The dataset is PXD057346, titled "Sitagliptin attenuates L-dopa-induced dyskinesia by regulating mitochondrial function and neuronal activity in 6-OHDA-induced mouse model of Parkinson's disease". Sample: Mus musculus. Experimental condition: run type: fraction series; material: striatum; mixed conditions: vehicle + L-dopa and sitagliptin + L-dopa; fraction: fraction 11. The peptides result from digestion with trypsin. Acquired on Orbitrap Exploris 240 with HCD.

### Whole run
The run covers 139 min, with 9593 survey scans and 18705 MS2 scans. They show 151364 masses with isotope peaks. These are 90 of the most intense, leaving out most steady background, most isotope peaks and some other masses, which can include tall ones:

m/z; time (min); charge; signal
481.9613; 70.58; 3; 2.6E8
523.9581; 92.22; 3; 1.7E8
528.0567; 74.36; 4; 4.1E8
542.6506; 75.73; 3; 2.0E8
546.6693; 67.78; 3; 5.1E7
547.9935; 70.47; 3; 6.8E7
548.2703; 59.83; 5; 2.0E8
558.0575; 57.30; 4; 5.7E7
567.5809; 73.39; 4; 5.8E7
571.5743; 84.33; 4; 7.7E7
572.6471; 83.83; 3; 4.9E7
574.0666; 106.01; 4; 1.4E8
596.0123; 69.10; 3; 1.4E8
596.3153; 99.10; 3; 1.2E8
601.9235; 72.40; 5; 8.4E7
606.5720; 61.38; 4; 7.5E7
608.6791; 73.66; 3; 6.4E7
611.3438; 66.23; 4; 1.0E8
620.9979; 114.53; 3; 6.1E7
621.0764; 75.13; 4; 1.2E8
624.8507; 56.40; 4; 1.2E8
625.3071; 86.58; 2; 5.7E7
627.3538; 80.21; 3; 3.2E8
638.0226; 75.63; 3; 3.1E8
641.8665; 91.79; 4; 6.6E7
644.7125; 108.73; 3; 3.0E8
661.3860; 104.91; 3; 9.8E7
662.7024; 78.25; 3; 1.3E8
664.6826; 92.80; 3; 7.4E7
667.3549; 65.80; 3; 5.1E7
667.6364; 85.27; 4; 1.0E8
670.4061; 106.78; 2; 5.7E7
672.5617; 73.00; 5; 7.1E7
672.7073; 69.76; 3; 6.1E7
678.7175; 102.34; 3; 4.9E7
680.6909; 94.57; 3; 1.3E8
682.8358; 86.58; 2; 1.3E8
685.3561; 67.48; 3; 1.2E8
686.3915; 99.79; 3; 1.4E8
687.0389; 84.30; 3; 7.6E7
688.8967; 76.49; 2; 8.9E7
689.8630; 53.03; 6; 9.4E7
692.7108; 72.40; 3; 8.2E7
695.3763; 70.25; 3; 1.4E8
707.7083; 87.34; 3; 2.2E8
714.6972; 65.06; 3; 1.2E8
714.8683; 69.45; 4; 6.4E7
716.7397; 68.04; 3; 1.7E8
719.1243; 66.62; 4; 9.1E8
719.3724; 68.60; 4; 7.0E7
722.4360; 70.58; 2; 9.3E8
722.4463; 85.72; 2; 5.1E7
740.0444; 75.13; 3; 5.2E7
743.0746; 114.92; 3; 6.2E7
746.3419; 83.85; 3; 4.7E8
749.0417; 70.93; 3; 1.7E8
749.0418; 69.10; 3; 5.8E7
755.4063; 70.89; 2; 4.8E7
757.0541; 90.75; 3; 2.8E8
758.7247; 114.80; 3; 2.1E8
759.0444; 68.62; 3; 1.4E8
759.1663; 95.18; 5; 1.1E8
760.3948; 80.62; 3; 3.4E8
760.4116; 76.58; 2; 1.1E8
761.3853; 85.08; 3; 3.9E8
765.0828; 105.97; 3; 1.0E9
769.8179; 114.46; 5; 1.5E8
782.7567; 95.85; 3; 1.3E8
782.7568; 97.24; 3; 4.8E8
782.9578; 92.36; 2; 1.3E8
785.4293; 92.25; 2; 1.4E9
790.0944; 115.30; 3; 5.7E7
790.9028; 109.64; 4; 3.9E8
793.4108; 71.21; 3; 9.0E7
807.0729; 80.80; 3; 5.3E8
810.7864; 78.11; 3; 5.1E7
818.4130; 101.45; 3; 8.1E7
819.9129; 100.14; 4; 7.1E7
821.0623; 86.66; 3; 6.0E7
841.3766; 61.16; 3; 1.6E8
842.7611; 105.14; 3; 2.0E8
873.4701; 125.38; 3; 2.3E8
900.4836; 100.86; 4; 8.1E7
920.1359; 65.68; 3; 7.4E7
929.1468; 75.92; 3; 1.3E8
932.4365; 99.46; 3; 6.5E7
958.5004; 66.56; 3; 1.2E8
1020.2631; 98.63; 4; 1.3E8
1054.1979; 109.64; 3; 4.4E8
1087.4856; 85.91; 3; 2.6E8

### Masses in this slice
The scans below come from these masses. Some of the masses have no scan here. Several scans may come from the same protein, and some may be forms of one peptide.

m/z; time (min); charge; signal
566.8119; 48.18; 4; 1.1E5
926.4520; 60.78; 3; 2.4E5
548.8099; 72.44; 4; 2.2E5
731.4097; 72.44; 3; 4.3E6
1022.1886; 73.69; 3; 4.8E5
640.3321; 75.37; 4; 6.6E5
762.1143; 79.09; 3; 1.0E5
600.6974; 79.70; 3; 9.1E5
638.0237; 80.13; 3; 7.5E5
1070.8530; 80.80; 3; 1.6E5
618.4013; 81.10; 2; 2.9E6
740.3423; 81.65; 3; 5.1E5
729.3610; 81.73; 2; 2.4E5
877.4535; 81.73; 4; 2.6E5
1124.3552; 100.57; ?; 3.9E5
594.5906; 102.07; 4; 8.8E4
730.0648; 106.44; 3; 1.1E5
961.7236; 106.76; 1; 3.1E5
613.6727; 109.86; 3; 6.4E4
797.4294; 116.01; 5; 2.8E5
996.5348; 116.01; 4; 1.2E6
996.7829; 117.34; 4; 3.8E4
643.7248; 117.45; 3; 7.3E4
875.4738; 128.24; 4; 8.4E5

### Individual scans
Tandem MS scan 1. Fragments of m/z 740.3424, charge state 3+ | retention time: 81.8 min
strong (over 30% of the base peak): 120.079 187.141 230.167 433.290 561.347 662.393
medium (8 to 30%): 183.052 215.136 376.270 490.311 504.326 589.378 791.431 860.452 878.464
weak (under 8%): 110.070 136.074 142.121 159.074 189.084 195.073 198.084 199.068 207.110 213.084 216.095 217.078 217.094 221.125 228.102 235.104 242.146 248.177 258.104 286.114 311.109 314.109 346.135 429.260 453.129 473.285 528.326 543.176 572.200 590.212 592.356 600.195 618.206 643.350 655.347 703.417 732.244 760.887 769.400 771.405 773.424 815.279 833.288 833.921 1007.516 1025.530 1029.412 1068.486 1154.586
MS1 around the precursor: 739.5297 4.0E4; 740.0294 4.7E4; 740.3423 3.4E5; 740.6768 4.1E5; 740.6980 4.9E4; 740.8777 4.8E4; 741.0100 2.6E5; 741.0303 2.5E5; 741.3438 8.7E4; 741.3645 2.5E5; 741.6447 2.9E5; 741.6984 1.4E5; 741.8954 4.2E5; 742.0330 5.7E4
Putative peptide: [Acetyl]-SQEATEAPAMPGEGHGHNK[TMT6plex] (0.55)
Source protein: Transcription factor 23 (Tcf23, Q9JLR5), if the peptide is right
Peaks accounted for: 376.270: y1, 490.311: y2, 878.464: y6, 258.104: b2, 473.285: y2-NH3, 110.070: imm. H, 230.167: cleaved tag

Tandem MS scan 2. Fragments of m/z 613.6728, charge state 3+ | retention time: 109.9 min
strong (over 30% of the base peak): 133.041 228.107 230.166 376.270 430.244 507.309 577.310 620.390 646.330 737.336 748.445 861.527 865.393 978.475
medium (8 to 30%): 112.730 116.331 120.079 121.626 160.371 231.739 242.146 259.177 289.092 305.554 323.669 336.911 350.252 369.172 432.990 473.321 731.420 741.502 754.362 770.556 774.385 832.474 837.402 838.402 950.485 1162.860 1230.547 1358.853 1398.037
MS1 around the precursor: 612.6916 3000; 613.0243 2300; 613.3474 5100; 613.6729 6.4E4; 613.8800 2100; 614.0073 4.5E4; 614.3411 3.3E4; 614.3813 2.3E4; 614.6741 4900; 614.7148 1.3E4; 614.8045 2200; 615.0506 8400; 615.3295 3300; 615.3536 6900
Putative peptide: [TMT6plex]-EAFC[Carbamidomethyl]QLLQLMK[TMT6plex] (0.99)
Source protein: Phosphatidylinositol 3,4,5-trisphosphate 5-phosphatase 2 (Inppl1, Q6P549)
Peaks accounted for: 376.270: y1, 507.309: y2, 620.390: y3, 748.445: y4, 861.527: y5, 430.244: b2, 577.310: b3, 737.336: b4, 865.393: b5, 978.475: b6, 731.420: y4-NH3, 837.402: a5, 950.485: a6, 242.146: internal QL, 289.092: internal C[Carbamidomethyl]Q, 120.079: imm. F, 133.041: imm. C(cam), 230.166: cleaved tag

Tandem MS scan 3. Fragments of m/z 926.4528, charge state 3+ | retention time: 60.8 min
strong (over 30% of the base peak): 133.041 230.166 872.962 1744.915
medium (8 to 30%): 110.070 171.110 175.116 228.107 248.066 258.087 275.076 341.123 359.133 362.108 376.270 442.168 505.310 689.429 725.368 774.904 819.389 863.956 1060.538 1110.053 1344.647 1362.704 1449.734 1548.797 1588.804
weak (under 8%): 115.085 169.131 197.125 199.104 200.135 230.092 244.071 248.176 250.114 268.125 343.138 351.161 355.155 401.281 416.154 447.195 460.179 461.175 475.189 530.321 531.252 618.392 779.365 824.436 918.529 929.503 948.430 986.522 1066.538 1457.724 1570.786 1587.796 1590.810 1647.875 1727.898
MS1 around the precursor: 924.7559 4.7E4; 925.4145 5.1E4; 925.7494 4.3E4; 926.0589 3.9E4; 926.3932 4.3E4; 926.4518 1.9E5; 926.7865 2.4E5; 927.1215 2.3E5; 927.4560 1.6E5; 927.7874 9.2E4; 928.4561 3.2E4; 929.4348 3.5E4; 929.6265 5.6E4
Putative peptide: TPC[Carbamidomethyl]TVSC[Carbamidomethyl]NIPVVSGK[TMT6plex]EC[Carbamidomethyl]EEIIR (0.99)
Source protein: Fibrinogen beta chain (Fgb, Q8K0E8)
Peaks accounted for: 175.116: y1, 401.281: y3, 530.321: y4, 819.389: y6, 948.430: y7, 1362.704: y9, 1449.734: y10, 725.368: y10++, 1548.797: y11, 774.904: y11++, 1647.875: y12, 824.436: y12++, 1744.915: y13, 872.962: y13++, 929.503: y14++, 986.522: y15++, 1066.538: y16++, 1110.053: y17++, 199.104: b2, 359.133: b3, 460.179: b4, 1727.898: y13-NH3, 863.956: y13-H2O++, 341.123: b3-H2O, 442.168: b4-H2O, 171.110: a2, 169.131: internal PV-CO, 197.125: internal PV, 230.092: internal PC[Carbamidomethyl]-CO, 248.066: internal SC[Carbamidomethyl], 258.087: internal PC[Carbamidomethyl], 275.076: internal C[Carbamidomethyl]N, 362.108: internal SC[Carbamidomethyl]N, 461.175: internal VSC[Carbamidomethyl]N, 475.189: internal SC[Carbamidomethyl]NI, 133.041: imm. C(cam), 230.166: cleaved tag

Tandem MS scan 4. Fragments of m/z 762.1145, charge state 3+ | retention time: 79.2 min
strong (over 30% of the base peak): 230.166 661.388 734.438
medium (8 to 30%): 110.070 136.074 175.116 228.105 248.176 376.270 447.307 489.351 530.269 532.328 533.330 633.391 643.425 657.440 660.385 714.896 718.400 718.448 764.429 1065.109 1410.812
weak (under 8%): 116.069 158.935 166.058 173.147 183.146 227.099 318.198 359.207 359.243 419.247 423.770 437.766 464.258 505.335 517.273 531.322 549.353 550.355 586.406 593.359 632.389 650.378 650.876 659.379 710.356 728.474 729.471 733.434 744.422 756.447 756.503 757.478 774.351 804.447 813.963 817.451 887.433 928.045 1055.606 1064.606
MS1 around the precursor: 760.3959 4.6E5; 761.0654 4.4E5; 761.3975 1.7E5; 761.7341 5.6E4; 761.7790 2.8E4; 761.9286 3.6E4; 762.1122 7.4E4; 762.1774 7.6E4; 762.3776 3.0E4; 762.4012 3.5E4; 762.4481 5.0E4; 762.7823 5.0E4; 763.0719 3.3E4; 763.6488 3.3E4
Putative peptide: unidentified

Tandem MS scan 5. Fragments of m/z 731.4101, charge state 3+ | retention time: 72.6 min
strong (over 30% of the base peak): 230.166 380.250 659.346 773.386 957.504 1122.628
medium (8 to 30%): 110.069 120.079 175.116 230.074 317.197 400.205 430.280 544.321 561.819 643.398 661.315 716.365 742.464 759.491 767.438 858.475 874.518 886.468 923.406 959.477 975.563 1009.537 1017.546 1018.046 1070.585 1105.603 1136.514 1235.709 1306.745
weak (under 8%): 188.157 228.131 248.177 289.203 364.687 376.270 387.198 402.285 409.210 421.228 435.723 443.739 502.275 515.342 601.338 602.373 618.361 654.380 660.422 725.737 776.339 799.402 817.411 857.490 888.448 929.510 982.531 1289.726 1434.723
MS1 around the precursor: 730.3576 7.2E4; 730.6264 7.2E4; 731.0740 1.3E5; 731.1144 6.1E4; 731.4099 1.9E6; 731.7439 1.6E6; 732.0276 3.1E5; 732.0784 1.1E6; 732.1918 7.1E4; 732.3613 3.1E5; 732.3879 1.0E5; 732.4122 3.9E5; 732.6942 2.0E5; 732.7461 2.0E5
Putative peptide: [TMT6plex]-SINDNIAIFTDVQK[TMT6plex]R (0.99)
Source protein: Cytoskeleton-associated protein 4 (Ckap4, Q8BMK4)
Peaks accounted for: 175.116: y1, 660.422: y3, 759.491: y4, 380.250: y4++, 874.518: y5, 975.563: y6, 1122.628: y7, 561.819: y7++, 1235.709: y8, 618.361: y8++, 1306.745: y9, 767.438: y11++, 317.197: b1, 430.280: b2, 544.321: b3, 659.346: b4, 773.386: b5, 886.468: b6, 957.504: b7, 1070.585: b8, 515.342: y2-NH3, 643.398: y3-NH3, 742.464: y4-NH3, 857.490: y5-NH3, 1105.603: y7-NH3, 1289.726: y9-NH3, 929.510: y14-H2O++, 289.203: a1, 402.285: a2, 858.475: a6, 725.737: precursor-NH3+++, 228.131: internal IN, 230.074: internal ND, 120.079: imm. F, 230.166: cleaved tag
Probable co-eluting peptide: [TMT6plex]-GTGGVDTAAVGGVFDVSNADR/3 at m/z 732.03, with 502.275: b4, 601.338: b5, 661.315: y6, 716.365: b6, 776.339: y7, 817.411: b7, 888.448: b8, 923.406: y8, 959.477: b9, 1136.514: y11

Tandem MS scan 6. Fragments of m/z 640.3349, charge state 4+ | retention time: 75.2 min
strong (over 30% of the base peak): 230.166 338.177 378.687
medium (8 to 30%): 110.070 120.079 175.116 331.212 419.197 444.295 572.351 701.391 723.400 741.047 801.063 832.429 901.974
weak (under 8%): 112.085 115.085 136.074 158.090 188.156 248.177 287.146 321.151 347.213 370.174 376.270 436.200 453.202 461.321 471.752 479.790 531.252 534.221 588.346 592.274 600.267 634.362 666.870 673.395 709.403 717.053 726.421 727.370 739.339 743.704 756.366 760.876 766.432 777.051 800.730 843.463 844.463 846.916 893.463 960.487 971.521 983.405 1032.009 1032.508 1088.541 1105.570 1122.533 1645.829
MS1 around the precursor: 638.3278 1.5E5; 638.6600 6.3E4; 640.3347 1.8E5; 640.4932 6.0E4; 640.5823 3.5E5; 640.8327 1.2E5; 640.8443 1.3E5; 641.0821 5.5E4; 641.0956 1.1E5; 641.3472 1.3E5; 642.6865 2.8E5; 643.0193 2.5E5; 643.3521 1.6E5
Putative peptide: [TMT6plex]-TIQEMQQK[TMT6plex]LEDFRDYR (0.99)
Source protein: Alpha-actinin-4 (Actn4, P57780)
Peaks accounted for: 175.116: y1, 338.177: y2, 453.202: y3, 756.366: y5, 378.687: y5++, 436.200: y6++, 331.212: b1, 444.295: b2, 572.351: b3, 701.391: b4, 832.429: b5, 960.487: b6, 1088.541: b7, 723.400: b8++, 844.463: b10++, 901.974: b11++, 741.047: b14+++, 158.090: y1-NH3, 321.151: y2-NH3, 592.274: y4-NH3, 739.339: y5-NH3, 370.174: y5-NH3++, 983.405: y7-NH3, 727.370: y9-NH3++, 893.463: b11-NH3++, 673.395: a4, 419.197: internal DFR, 534.221: internal DFRD, 112.085: imm. R-NH3, 120.079: imm. F, 136.074: imm. Y, 230.166: cleaved tag

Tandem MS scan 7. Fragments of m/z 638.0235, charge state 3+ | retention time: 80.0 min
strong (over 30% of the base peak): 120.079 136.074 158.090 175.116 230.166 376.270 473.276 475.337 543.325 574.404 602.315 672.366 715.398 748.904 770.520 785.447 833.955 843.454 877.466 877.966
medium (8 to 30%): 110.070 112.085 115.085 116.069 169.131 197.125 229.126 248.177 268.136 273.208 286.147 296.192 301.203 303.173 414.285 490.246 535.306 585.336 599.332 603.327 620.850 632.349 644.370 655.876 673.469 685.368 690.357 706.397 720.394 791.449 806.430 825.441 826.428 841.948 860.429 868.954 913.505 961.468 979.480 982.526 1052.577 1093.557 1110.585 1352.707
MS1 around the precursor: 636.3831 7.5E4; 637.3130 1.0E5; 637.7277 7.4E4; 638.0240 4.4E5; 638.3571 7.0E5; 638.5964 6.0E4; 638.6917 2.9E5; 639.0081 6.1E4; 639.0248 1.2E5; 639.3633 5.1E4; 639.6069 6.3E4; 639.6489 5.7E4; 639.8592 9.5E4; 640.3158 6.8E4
Putative peptide: [TMT6plex]-ALEELQRQIEGLGAR (0.99)
Source protein: Cytoskeleton-associated protein 4 (Ckap4, Q8BMK4)
Peaks accounted for: 175.116: y1, 303.173: y3, 473.276: y5, 602.315: y6, 715.398: y7, 843.454: y8, 620.850: y11++, 685.368: y12++, 806.430: y14++, 301.203: b1, 414.285: b2, 543.325: b3, 672.366: b4, 785.447: b5, 913.505: b6, 535.306: b7++, 599.332: b8++, 655.876: b9++, 720.394: b10++, 748.904: b11++, 833.955: b13++, 158.090: y1-NH3, 229.126: y2-NH3, 286.147: y3-NH3, 826.428: y8-NH3, 982.526: y9-NH3, 1110.585: y10-NH3, 1352.707: y12-NH3, 1052.577: b7-NH3, 825.441: b13-NH3++, 273.208: a1, 644.370: a4, 632.349: precursor-NH3+++, 112.085: imm. R-NH3, 230.166: cleaved tag

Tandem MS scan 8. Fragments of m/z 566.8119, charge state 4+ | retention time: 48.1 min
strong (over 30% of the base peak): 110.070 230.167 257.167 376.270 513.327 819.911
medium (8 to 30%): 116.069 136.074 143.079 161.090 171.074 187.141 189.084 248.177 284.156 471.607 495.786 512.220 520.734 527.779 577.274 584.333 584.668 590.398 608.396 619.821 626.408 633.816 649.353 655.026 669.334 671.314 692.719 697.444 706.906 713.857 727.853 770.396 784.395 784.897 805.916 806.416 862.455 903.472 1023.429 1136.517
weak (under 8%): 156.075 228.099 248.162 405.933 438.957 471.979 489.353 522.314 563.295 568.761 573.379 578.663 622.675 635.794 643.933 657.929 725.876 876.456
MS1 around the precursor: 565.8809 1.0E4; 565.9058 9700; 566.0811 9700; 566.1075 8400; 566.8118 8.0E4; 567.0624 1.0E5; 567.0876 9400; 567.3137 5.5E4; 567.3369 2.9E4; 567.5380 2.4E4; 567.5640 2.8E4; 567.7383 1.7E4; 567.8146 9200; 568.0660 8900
Putative peptide: STLPDADREREAILAIHK[TMT6plex] (0.99)
Source protein: Alpha-actinin-4 (Actn4, P57780)
Peaks accounted for: 376.270: y1, 513.327: y2, 257.167: y2++, 626.408: y3, 697.444: y4, 522.314: y11+++, 584.333: y13+++, 622.675: y14+++, 655.026: y15+++, 692.719: y16+++, 189.084: b2, 635.794: b11++, 671.314: b12++, 727.853: b13++, 784.395: b14++, 819.911: b15++, 876.456: b16++, 608.396: y3-H2O, 171.074: b2-H2O, 284.156: b3-H2O, 161.090: a2, 110.070: imm. H, 230.167: cleaved tag, 584.668: y13+++ isotope, 784.897: b14++ isotope

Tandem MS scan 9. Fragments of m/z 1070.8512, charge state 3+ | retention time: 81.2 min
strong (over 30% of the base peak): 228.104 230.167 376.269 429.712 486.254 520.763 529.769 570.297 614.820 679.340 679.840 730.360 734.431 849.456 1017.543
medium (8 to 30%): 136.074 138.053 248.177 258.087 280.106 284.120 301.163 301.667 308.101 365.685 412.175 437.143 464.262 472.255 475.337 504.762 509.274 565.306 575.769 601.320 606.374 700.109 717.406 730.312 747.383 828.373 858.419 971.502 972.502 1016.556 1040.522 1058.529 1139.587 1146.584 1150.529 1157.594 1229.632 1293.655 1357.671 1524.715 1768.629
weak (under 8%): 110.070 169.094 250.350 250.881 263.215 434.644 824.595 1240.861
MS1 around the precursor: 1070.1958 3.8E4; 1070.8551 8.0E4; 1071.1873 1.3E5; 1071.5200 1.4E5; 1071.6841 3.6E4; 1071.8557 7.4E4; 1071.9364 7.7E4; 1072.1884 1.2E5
Putative peptide: no reliable match

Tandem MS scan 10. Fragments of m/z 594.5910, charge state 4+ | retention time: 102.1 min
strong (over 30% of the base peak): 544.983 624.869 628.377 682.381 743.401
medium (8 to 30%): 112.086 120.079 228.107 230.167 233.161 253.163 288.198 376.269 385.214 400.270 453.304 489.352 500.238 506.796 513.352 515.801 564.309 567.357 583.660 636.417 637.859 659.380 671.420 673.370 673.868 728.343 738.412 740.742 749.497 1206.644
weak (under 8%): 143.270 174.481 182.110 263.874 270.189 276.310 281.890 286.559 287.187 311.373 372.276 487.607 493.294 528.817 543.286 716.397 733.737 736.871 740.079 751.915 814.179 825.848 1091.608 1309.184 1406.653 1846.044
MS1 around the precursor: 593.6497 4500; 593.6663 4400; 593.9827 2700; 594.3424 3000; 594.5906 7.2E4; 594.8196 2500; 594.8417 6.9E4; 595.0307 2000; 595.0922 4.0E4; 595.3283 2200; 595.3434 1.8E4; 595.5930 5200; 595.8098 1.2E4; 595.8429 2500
Putative peptide: [TMT6plex]-GLLDDLRN[Deamidated]DLDRLFLK[TMT6plex] (0.99)
Source protein: Cytoskeleton-associated protein 4 (Ckap4, Q8BMK4)
Peaks accounted for: 376.269: y1, 489.352: y2, 636.417: y3, 749.497: y4, 453.304: y5++, 567.357: y7++, 624.869: y8++, 682.381: y9++, 544.983: y11+++, 287.187: b1, 400.270: b2, 513.352: b3, 628.377: b4, 743.401: b5, 506.796: b7++, 564.309: b8++, 673.868: y9-NH3++, 751.915: y10-NH3++, 372.276: a2, 270.189: internal LR, 385.214: internal DLR, 500.238: internal DDLR, 112.086: imm. R-NH3, 120.079: imm. F, 230.167: cleaved tag

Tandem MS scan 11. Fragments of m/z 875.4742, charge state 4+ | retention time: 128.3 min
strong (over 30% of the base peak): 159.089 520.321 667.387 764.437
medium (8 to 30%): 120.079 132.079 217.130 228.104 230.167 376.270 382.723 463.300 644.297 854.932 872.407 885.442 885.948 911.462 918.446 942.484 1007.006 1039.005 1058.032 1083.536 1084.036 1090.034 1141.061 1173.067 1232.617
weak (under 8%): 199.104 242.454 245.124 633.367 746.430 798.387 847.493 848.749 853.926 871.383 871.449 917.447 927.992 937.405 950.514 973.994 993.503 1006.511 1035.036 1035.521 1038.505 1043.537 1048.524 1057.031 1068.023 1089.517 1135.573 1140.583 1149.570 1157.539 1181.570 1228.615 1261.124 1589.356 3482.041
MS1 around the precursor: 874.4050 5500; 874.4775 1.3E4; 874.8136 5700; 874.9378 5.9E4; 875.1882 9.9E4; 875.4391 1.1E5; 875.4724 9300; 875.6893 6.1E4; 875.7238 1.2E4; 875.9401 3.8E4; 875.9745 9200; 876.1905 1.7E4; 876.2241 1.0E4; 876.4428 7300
Putative peptide: [TMT6plex]-SC[Carbamidomethyl]TDAELLLHPELLSQEFLLLTLEQK[TMT6plex] (0.90)
Source protein: Ashwin (Q922M7)
Peaks accounted for: 376.270: y1, 633.367: y3, 847.493: y5, 1232.617: b9, 798.387: b12++, 854.932: b13++, 911.462: b14++, 1083.536: b17++, 120.079: imm. F, 230.167: cleaved tag, 1084.036: b17++ isotope

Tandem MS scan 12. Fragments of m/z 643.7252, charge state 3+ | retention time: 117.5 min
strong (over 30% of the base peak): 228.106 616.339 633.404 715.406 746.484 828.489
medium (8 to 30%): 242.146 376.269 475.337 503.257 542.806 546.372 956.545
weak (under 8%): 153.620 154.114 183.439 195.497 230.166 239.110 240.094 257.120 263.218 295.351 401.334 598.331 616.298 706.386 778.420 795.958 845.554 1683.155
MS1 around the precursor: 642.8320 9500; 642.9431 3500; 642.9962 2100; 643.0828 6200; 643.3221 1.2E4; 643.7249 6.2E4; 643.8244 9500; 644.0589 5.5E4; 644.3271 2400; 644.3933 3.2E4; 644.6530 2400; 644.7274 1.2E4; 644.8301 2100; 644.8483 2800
Putative peptide: [TMT6plex]-DASLVIQQVLSAVK[TMT6plex] (0.99)
Source protein: Calcium/calmodulin-dependent protein kinase type 1G (Camk1g, Q91VB2)
Peaks accounted for: 376.269: y1, 475.337: y2, 546.372: y3, 633.404: y4, 746.484: y5, 845.554: y6, 503.257: b3, 616.339: b4, 715.406: b5, 828.489: b6, 956.545: b7, 598.331: b4-H2O, 242.146: internal IQ, 257.120: internal QQ, 230.166: cleaved tag

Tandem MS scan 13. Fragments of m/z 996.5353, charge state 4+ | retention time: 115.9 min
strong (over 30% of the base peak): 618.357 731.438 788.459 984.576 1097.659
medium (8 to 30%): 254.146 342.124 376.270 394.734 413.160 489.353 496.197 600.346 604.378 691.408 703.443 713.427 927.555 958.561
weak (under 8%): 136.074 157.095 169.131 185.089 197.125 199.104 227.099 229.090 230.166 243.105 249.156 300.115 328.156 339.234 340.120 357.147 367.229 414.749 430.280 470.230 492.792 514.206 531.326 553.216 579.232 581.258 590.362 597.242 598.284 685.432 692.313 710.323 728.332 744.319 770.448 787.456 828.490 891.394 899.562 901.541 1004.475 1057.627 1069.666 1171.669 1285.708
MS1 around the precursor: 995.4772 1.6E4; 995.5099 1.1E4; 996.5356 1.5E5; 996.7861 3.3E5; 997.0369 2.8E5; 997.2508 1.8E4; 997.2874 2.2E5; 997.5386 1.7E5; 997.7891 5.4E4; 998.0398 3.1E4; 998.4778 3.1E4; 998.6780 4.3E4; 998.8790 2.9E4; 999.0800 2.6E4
Putative peptide: [TMT6plex]-SLTSIPVGIPEDATTLYLQNNQINNVGIPSDLK[TMT6plex] (0.99)
Source protein: Leucine-rich repeat transmembrane protein FLRT3 (Flrt3, Q8BGT1)
Peaks accounted for: 376.270: y1, 489.353: y2, 604.378: y3, 691.408: y4, 788.459: y5, 394.734: y5++, 901.541: y6, 958.561: y7, 1057.627: y8, 1171.669: y9, 1285.708: y10, 430.280: b2, 531.326: b3, 618.357: b4, 731.438: b5, 828.490: b6, 927.555: b7, 984.576: b8, 1097.659: b9, 770.448: y5-H2O, 600.346: b4-H2O, 713.427: b5-H2O, 590.362: a4, 703.443: a5, 899.562: a7, 1069.666: a9, 157.095: internal VG, 169.131: internal PV-CO, 185.089: internal PS, 197.125: internal PV, 199.104: internal PE-CO, 227.099: internal PE, 229.090: internal NN, 243.105: internal QN, 254.146: internal PVG, 300.115: internal PSD, 328.156: internal NNV, 342.124: internal PED, 357.147: internal QNN, 367.229: internal IPVG, 413.160: internal PEDA, 470.230: internal LQNN, 514.206: internal PEDAT, 136.074: imm. Y, 230.166: cleaved tag

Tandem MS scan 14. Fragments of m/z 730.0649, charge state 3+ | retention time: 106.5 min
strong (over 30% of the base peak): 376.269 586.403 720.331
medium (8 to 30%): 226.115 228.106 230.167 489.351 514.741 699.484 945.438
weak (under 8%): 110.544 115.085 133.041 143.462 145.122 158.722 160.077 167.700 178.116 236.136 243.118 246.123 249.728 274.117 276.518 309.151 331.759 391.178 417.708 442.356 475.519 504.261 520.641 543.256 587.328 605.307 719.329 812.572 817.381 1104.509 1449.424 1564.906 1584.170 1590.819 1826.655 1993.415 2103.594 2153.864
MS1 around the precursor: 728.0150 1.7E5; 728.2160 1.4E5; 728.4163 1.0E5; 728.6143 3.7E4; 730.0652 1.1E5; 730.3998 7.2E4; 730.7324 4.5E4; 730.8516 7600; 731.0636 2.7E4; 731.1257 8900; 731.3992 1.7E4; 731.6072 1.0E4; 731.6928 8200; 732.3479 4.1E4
Putative peptide: no reliable match

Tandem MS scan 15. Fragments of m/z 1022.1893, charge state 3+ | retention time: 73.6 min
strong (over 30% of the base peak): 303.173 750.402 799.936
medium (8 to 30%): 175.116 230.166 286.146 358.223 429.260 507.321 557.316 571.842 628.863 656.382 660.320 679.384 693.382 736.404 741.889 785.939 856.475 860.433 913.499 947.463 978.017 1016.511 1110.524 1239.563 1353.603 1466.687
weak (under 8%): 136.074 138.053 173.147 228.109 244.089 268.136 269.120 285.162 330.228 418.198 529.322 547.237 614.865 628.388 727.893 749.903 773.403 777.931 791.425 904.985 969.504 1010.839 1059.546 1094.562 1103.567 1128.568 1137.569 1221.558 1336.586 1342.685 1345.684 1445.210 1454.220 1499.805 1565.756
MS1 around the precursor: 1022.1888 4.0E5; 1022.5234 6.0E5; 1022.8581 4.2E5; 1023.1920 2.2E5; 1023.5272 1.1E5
Putative peptide: [TMT6plex]-QAQVK[TMT6plex]ENENVINEYSSILEDQR (0.99)
Source protein: Fibrinogen beta chain (Fgb, Q8K0E8)
Peaks accounted for: 175.116: y1, 303.173: y2, 418.198: y3, 547.237: y4, 660.320: y5, 773.403: y6, 860.433: y7, 947.463: y8, 1110.524: y9, 1239.563: y10, 1353.603: y11, 1466.687: y12, 1565.756: y13, 358.223: b1, 429.260: b2, 557.316: b3, 656.382: b4, 507.321: b5++, 571.842: b6++, 628.863: b7++, 693.382: b8++, 1499.805: b9, 750.402: b9++, 799.936: b10++, 856.475: b11++, 913.499: b12++, 978.017: b13++, 1059.546: b14++, 285.162: y2-H2O, 286.146: y2-NH3, 1221.558: y10-H2O, 1336.586: y11-NH3, 741.889: b9-NH3++, 791.425: b10-NH3++, 904.985: b12-NH3++, 969.504: b13-NH3++, 1137.569: b16-H2O++, 330.228: a1, 529.322: a3, 628.388: a4, 1016.511: precursor-NH3+++, 244.089: internal EN, 136.074: imm. Y, 230.166: cleaved tag

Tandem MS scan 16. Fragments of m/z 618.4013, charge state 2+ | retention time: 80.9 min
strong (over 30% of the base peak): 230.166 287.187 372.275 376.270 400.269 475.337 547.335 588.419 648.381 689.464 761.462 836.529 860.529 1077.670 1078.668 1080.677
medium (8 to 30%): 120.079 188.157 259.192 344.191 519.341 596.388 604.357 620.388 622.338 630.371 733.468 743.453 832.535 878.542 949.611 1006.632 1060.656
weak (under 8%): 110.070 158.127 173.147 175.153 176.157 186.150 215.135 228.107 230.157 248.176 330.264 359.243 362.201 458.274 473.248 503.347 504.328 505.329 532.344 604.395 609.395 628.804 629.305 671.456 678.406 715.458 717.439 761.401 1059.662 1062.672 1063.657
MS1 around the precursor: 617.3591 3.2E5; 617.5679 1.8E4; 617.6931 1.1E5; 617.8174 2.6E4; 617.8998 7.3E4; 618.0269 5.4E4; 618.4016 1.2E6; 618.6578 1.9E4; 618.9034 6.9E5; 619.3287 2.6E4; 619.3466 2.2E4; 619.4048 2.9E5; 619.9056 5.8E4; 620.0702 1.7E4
Putative peptide: [TMT6plex]-GLFTLVK[TMT6plex] (0.99)
Source protein: Rab GTPase-activating protein 1-like (Rabgap1l, A6H6A9)
Peaks accounted for: 376.270: y1, 475.337: y2, 588.419: y3, 689.464: y4, 836.529: y5, 949.611: y6, 287.187: b1, 400.269: b2, 547.335: b3, 648.381: b4, 761.462: b5, 860.529: b6, 359.243: y1-NH3, 671.456: y4-H2O, 630.371: b4-H2O, 743.453: b5-H2O, 259.192: a1, 372.275: a2, 519.341: a3, 620.388: a4, 733.468: a5, 832.535: a6, 609.395: precursor-H2O++, 215.135: internal TL, 344.191: internal LFT-H2O, 362.201: internal LFT, 120.079: imm. F, 230.166: cleaved tag

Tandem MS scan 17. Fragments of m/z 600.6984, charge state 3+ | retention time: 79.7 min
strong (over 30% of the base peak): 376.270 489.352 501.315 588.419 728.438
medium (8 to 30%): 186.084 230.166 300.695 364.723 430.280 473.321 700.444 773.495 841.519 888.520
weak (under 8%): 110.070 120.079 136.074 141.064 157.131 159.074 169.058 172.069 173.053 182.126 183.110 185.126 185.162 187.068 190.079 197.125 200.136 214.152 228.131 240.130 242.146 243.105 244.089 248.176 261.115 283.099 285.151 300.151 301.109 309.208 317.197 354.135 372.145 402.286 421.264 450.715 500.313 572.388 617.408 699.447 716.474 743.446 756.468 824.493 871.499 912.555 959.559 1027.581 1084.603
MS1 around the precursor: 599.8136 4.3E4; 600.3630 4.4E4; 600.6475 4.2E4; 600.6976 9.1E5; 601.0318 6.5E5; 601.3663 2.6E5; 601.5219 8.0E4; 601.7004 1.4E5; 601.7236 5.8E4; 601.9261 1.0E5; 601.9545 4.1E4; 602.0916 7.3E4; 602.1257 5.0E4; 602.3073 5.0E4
Putative peptide: [TMT6plex]-SLAVQLADGQVLK[TMT6plex] (0.99)
Source protein: Elongator complex protein 1 (Elp1, Q7TT37)
Peaks accounted for: 376.270: y1, 489.352: y2, 588.419: y3, 716.474: y4, 773.495: y5, 888.520: y6, 959.559: y7, 317.197: b1, 430.280: b2, 501.315: b3, 728.438: b5, 841.519: b6, 912.555: b7, 1027.581: b8, 1084.603: b9, 699.447: y4-NH3, 756.468: y5-NH3, 871.499: y6-NH3, 824.493: b6-NH3, 402.286: a2, 473.321: a3, 700.444: a5, 157.131: internal LA-CO, 159.074: internal AD-CO, 173.053: internal DG, 185.126: internal LA, 186.084: internal GQ, 187.068: internal AD, 200.136: internal VQ-CO, 214.152: internal QL-CO, 228.131: internal VQ, 242.146: internal QL, 244.089: internal ADG, 285.151: internal GQV, 300.151: internal LAD, 301.109: internal DGQ, 372.145: internal ADGQ, 230.166: cleaved tag

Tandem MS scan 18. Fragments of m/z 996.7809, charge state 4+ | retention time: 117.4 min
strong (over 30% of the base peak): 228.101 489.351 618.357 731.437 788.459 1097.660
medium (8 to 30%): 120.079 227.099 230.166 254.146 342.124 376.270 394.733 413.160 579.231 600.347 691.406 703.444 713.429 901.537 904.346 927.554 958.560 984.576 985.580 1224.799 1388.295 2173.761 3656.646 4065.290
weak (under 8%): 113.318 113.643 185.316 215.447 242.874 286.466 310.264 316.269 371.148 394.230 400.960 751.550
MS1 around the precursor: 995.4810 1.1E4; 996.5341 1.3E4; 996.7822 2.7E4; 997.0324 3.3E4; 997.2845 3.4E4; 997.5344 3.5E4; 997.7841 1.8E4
Putative peptide: [TMT6plex]-SLTSIPVGIPEDATTLYLQNNQIN[Deamidated]NVGIPSDLK[TMT6plex] (0.20); or [TMT6plex]-SLTSIPVGIPEDATTLYLQNN[Deamidated]QINNVGIPSDLK[TMT6plex] (0.20); or [TMT6plex]-SLTSIPVGIPEDATTLYLQN[Deamidated]NQINNVGIPSDLK[TMT6plex] (0.20); or [TMT6plex]-SLTSIPVGIPEDATTLYLQNNQINN[Deamidated]VGIPSDLK[TMT6plex] (0.15)
Source protein: Leucine-rich repeat transmembrane protein FLRT3 (Flrt3, Q8BGT1), if the peptide is right
Peaks accounted for (first sequence): 376.270: y1, 489.351: y2, 691.406: y4, 788.459: y5, 394.733: y5++, 901.537: y6, 958.560: y7, 618.357: b4, 731.437: b5, 927.554: b7, 984.576: b8, 1097.660: b9, 600.347: b4-H2O, 713.429: b5-H2O, 703.444: a5, 227.099: internal PE, 254.146: internal PVG, 342.124: internal PED, 413.160: internal PEDA, 230.166: cleaved tag

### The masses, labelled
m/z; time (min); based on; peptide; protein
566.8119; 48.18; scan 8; STLPDADREREAILAIHK[TMT6plex]; Actn4
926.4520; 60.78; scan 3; TPC[Carbamidomethyl]TVSC[Carbamidomethyl]NIPVVSGK[TMT6plex]EC[Carbamidomethyl]EEIIR; Fgb
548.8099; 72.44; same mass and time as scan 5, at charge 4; [TMT6plex]-SINDNIAIFTDVQK[TMT6plex]R; Ckap4
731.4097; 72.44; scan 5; [TMT6plex]-SINDNIAIFTDVQK[TMT6plex]R; Ckap4
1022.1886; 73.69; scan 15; [TMT6plex]-QAQVK[TMT6plex]ENENVINEYSSILEDQR; Fgb
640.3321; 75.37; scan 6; [TMT6plex]-TIQEMQQK[TMT6plex]LEDFRDYR; Actn4
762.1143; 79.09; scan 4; no label; -
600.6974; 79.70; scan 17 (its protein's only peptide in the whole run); [TMT6plex]-SLAVQLADGQVLK[TMT6plex]; Elp1 (rests on one peptide)
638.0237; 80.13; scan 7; [TMT6plex]-ALEELQRQIEGLGAR; Ckap4
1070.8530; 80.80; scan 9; no label; -
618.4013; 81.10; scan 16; [TMT6plex]-GLFTLVK[TMT6plex]; Rabgap1l
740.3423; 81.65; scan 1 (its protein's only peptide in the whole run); [Acetyl]-SQEATEAPAMPGEGHGHNK[TMT6plex] (uncertain); Tcf23, if the peptide is right (rests on one peptide)
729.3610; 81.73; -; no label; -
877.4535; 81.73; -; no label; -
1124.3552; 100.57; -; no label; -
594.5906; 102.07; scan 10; [TMT6plex]-GLLDDLRN[Deamidated]DLDRLFLK[TMT6plex]; Ckap4
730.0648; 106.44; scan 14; no label; -
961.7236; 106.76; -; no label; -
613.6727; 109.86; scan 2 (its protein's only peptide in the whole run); [TMT6plex]-EAFC[Carbamidomethyl]QLLQLMK[TMT6plex]; Inppl1 (rests on one peptide)
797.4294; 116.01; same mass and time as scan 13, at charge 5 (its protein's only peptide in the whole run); [TMT6plex]-SLTSIPVGIPEDATTLYLQNNQINNVGIPSDLK[TMT6plex]; Flrt3 (rests on one peptide)
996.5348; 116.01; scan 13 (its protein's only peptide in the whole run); [TMT6plex]-SLTSIPVGIPEDATTLYLQNNQINNVGIPSDLK[TMT6plex]; Flrt3 (rests on one peptide)
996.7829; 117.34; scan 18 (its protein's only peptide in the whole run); [TMT6plex]-SLTSIPVGIPEDATTLYLQNNQIN[Deamidated]NVGIPSDLK[TMT6plex] (only a guess); Flrt3, if the peptide is right (rests on one peptide)
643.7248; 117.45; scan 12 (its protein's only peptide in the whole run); [TMT6plex]-DASLVIQQVLSAVK[TMT6plex]; Camk1g (rests on one peptide)
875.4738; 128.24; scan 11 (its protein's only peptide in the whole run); [TMT6plex]-SC[Carbamidomethyl]TDAELLLHPELLSQEFLLLTLEQK[TMT6plex]; Ashwin (Q922M7) (rests on one peptide)

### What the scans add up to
- Scans 3 and 15: 2 peptides of Fibrinogen beta chain (Fgb, Q8K0E8). These scans cover residues 149-170 and 215-236 of its 481 residues.
- Scans 5, 7 and 10: 3 peptides of Cytoskeleton-associated protein 4 (Ckap4, Q8BMK4). These scans cover residues 226-240, 378-392 and 552-567 of its 575 residues.
- Scans 6 and 8: 2 peptides of Alpha-actinin-4 (Actn4, P57780). These scans cover residues 325-340 and 576-593 of its 912 residues.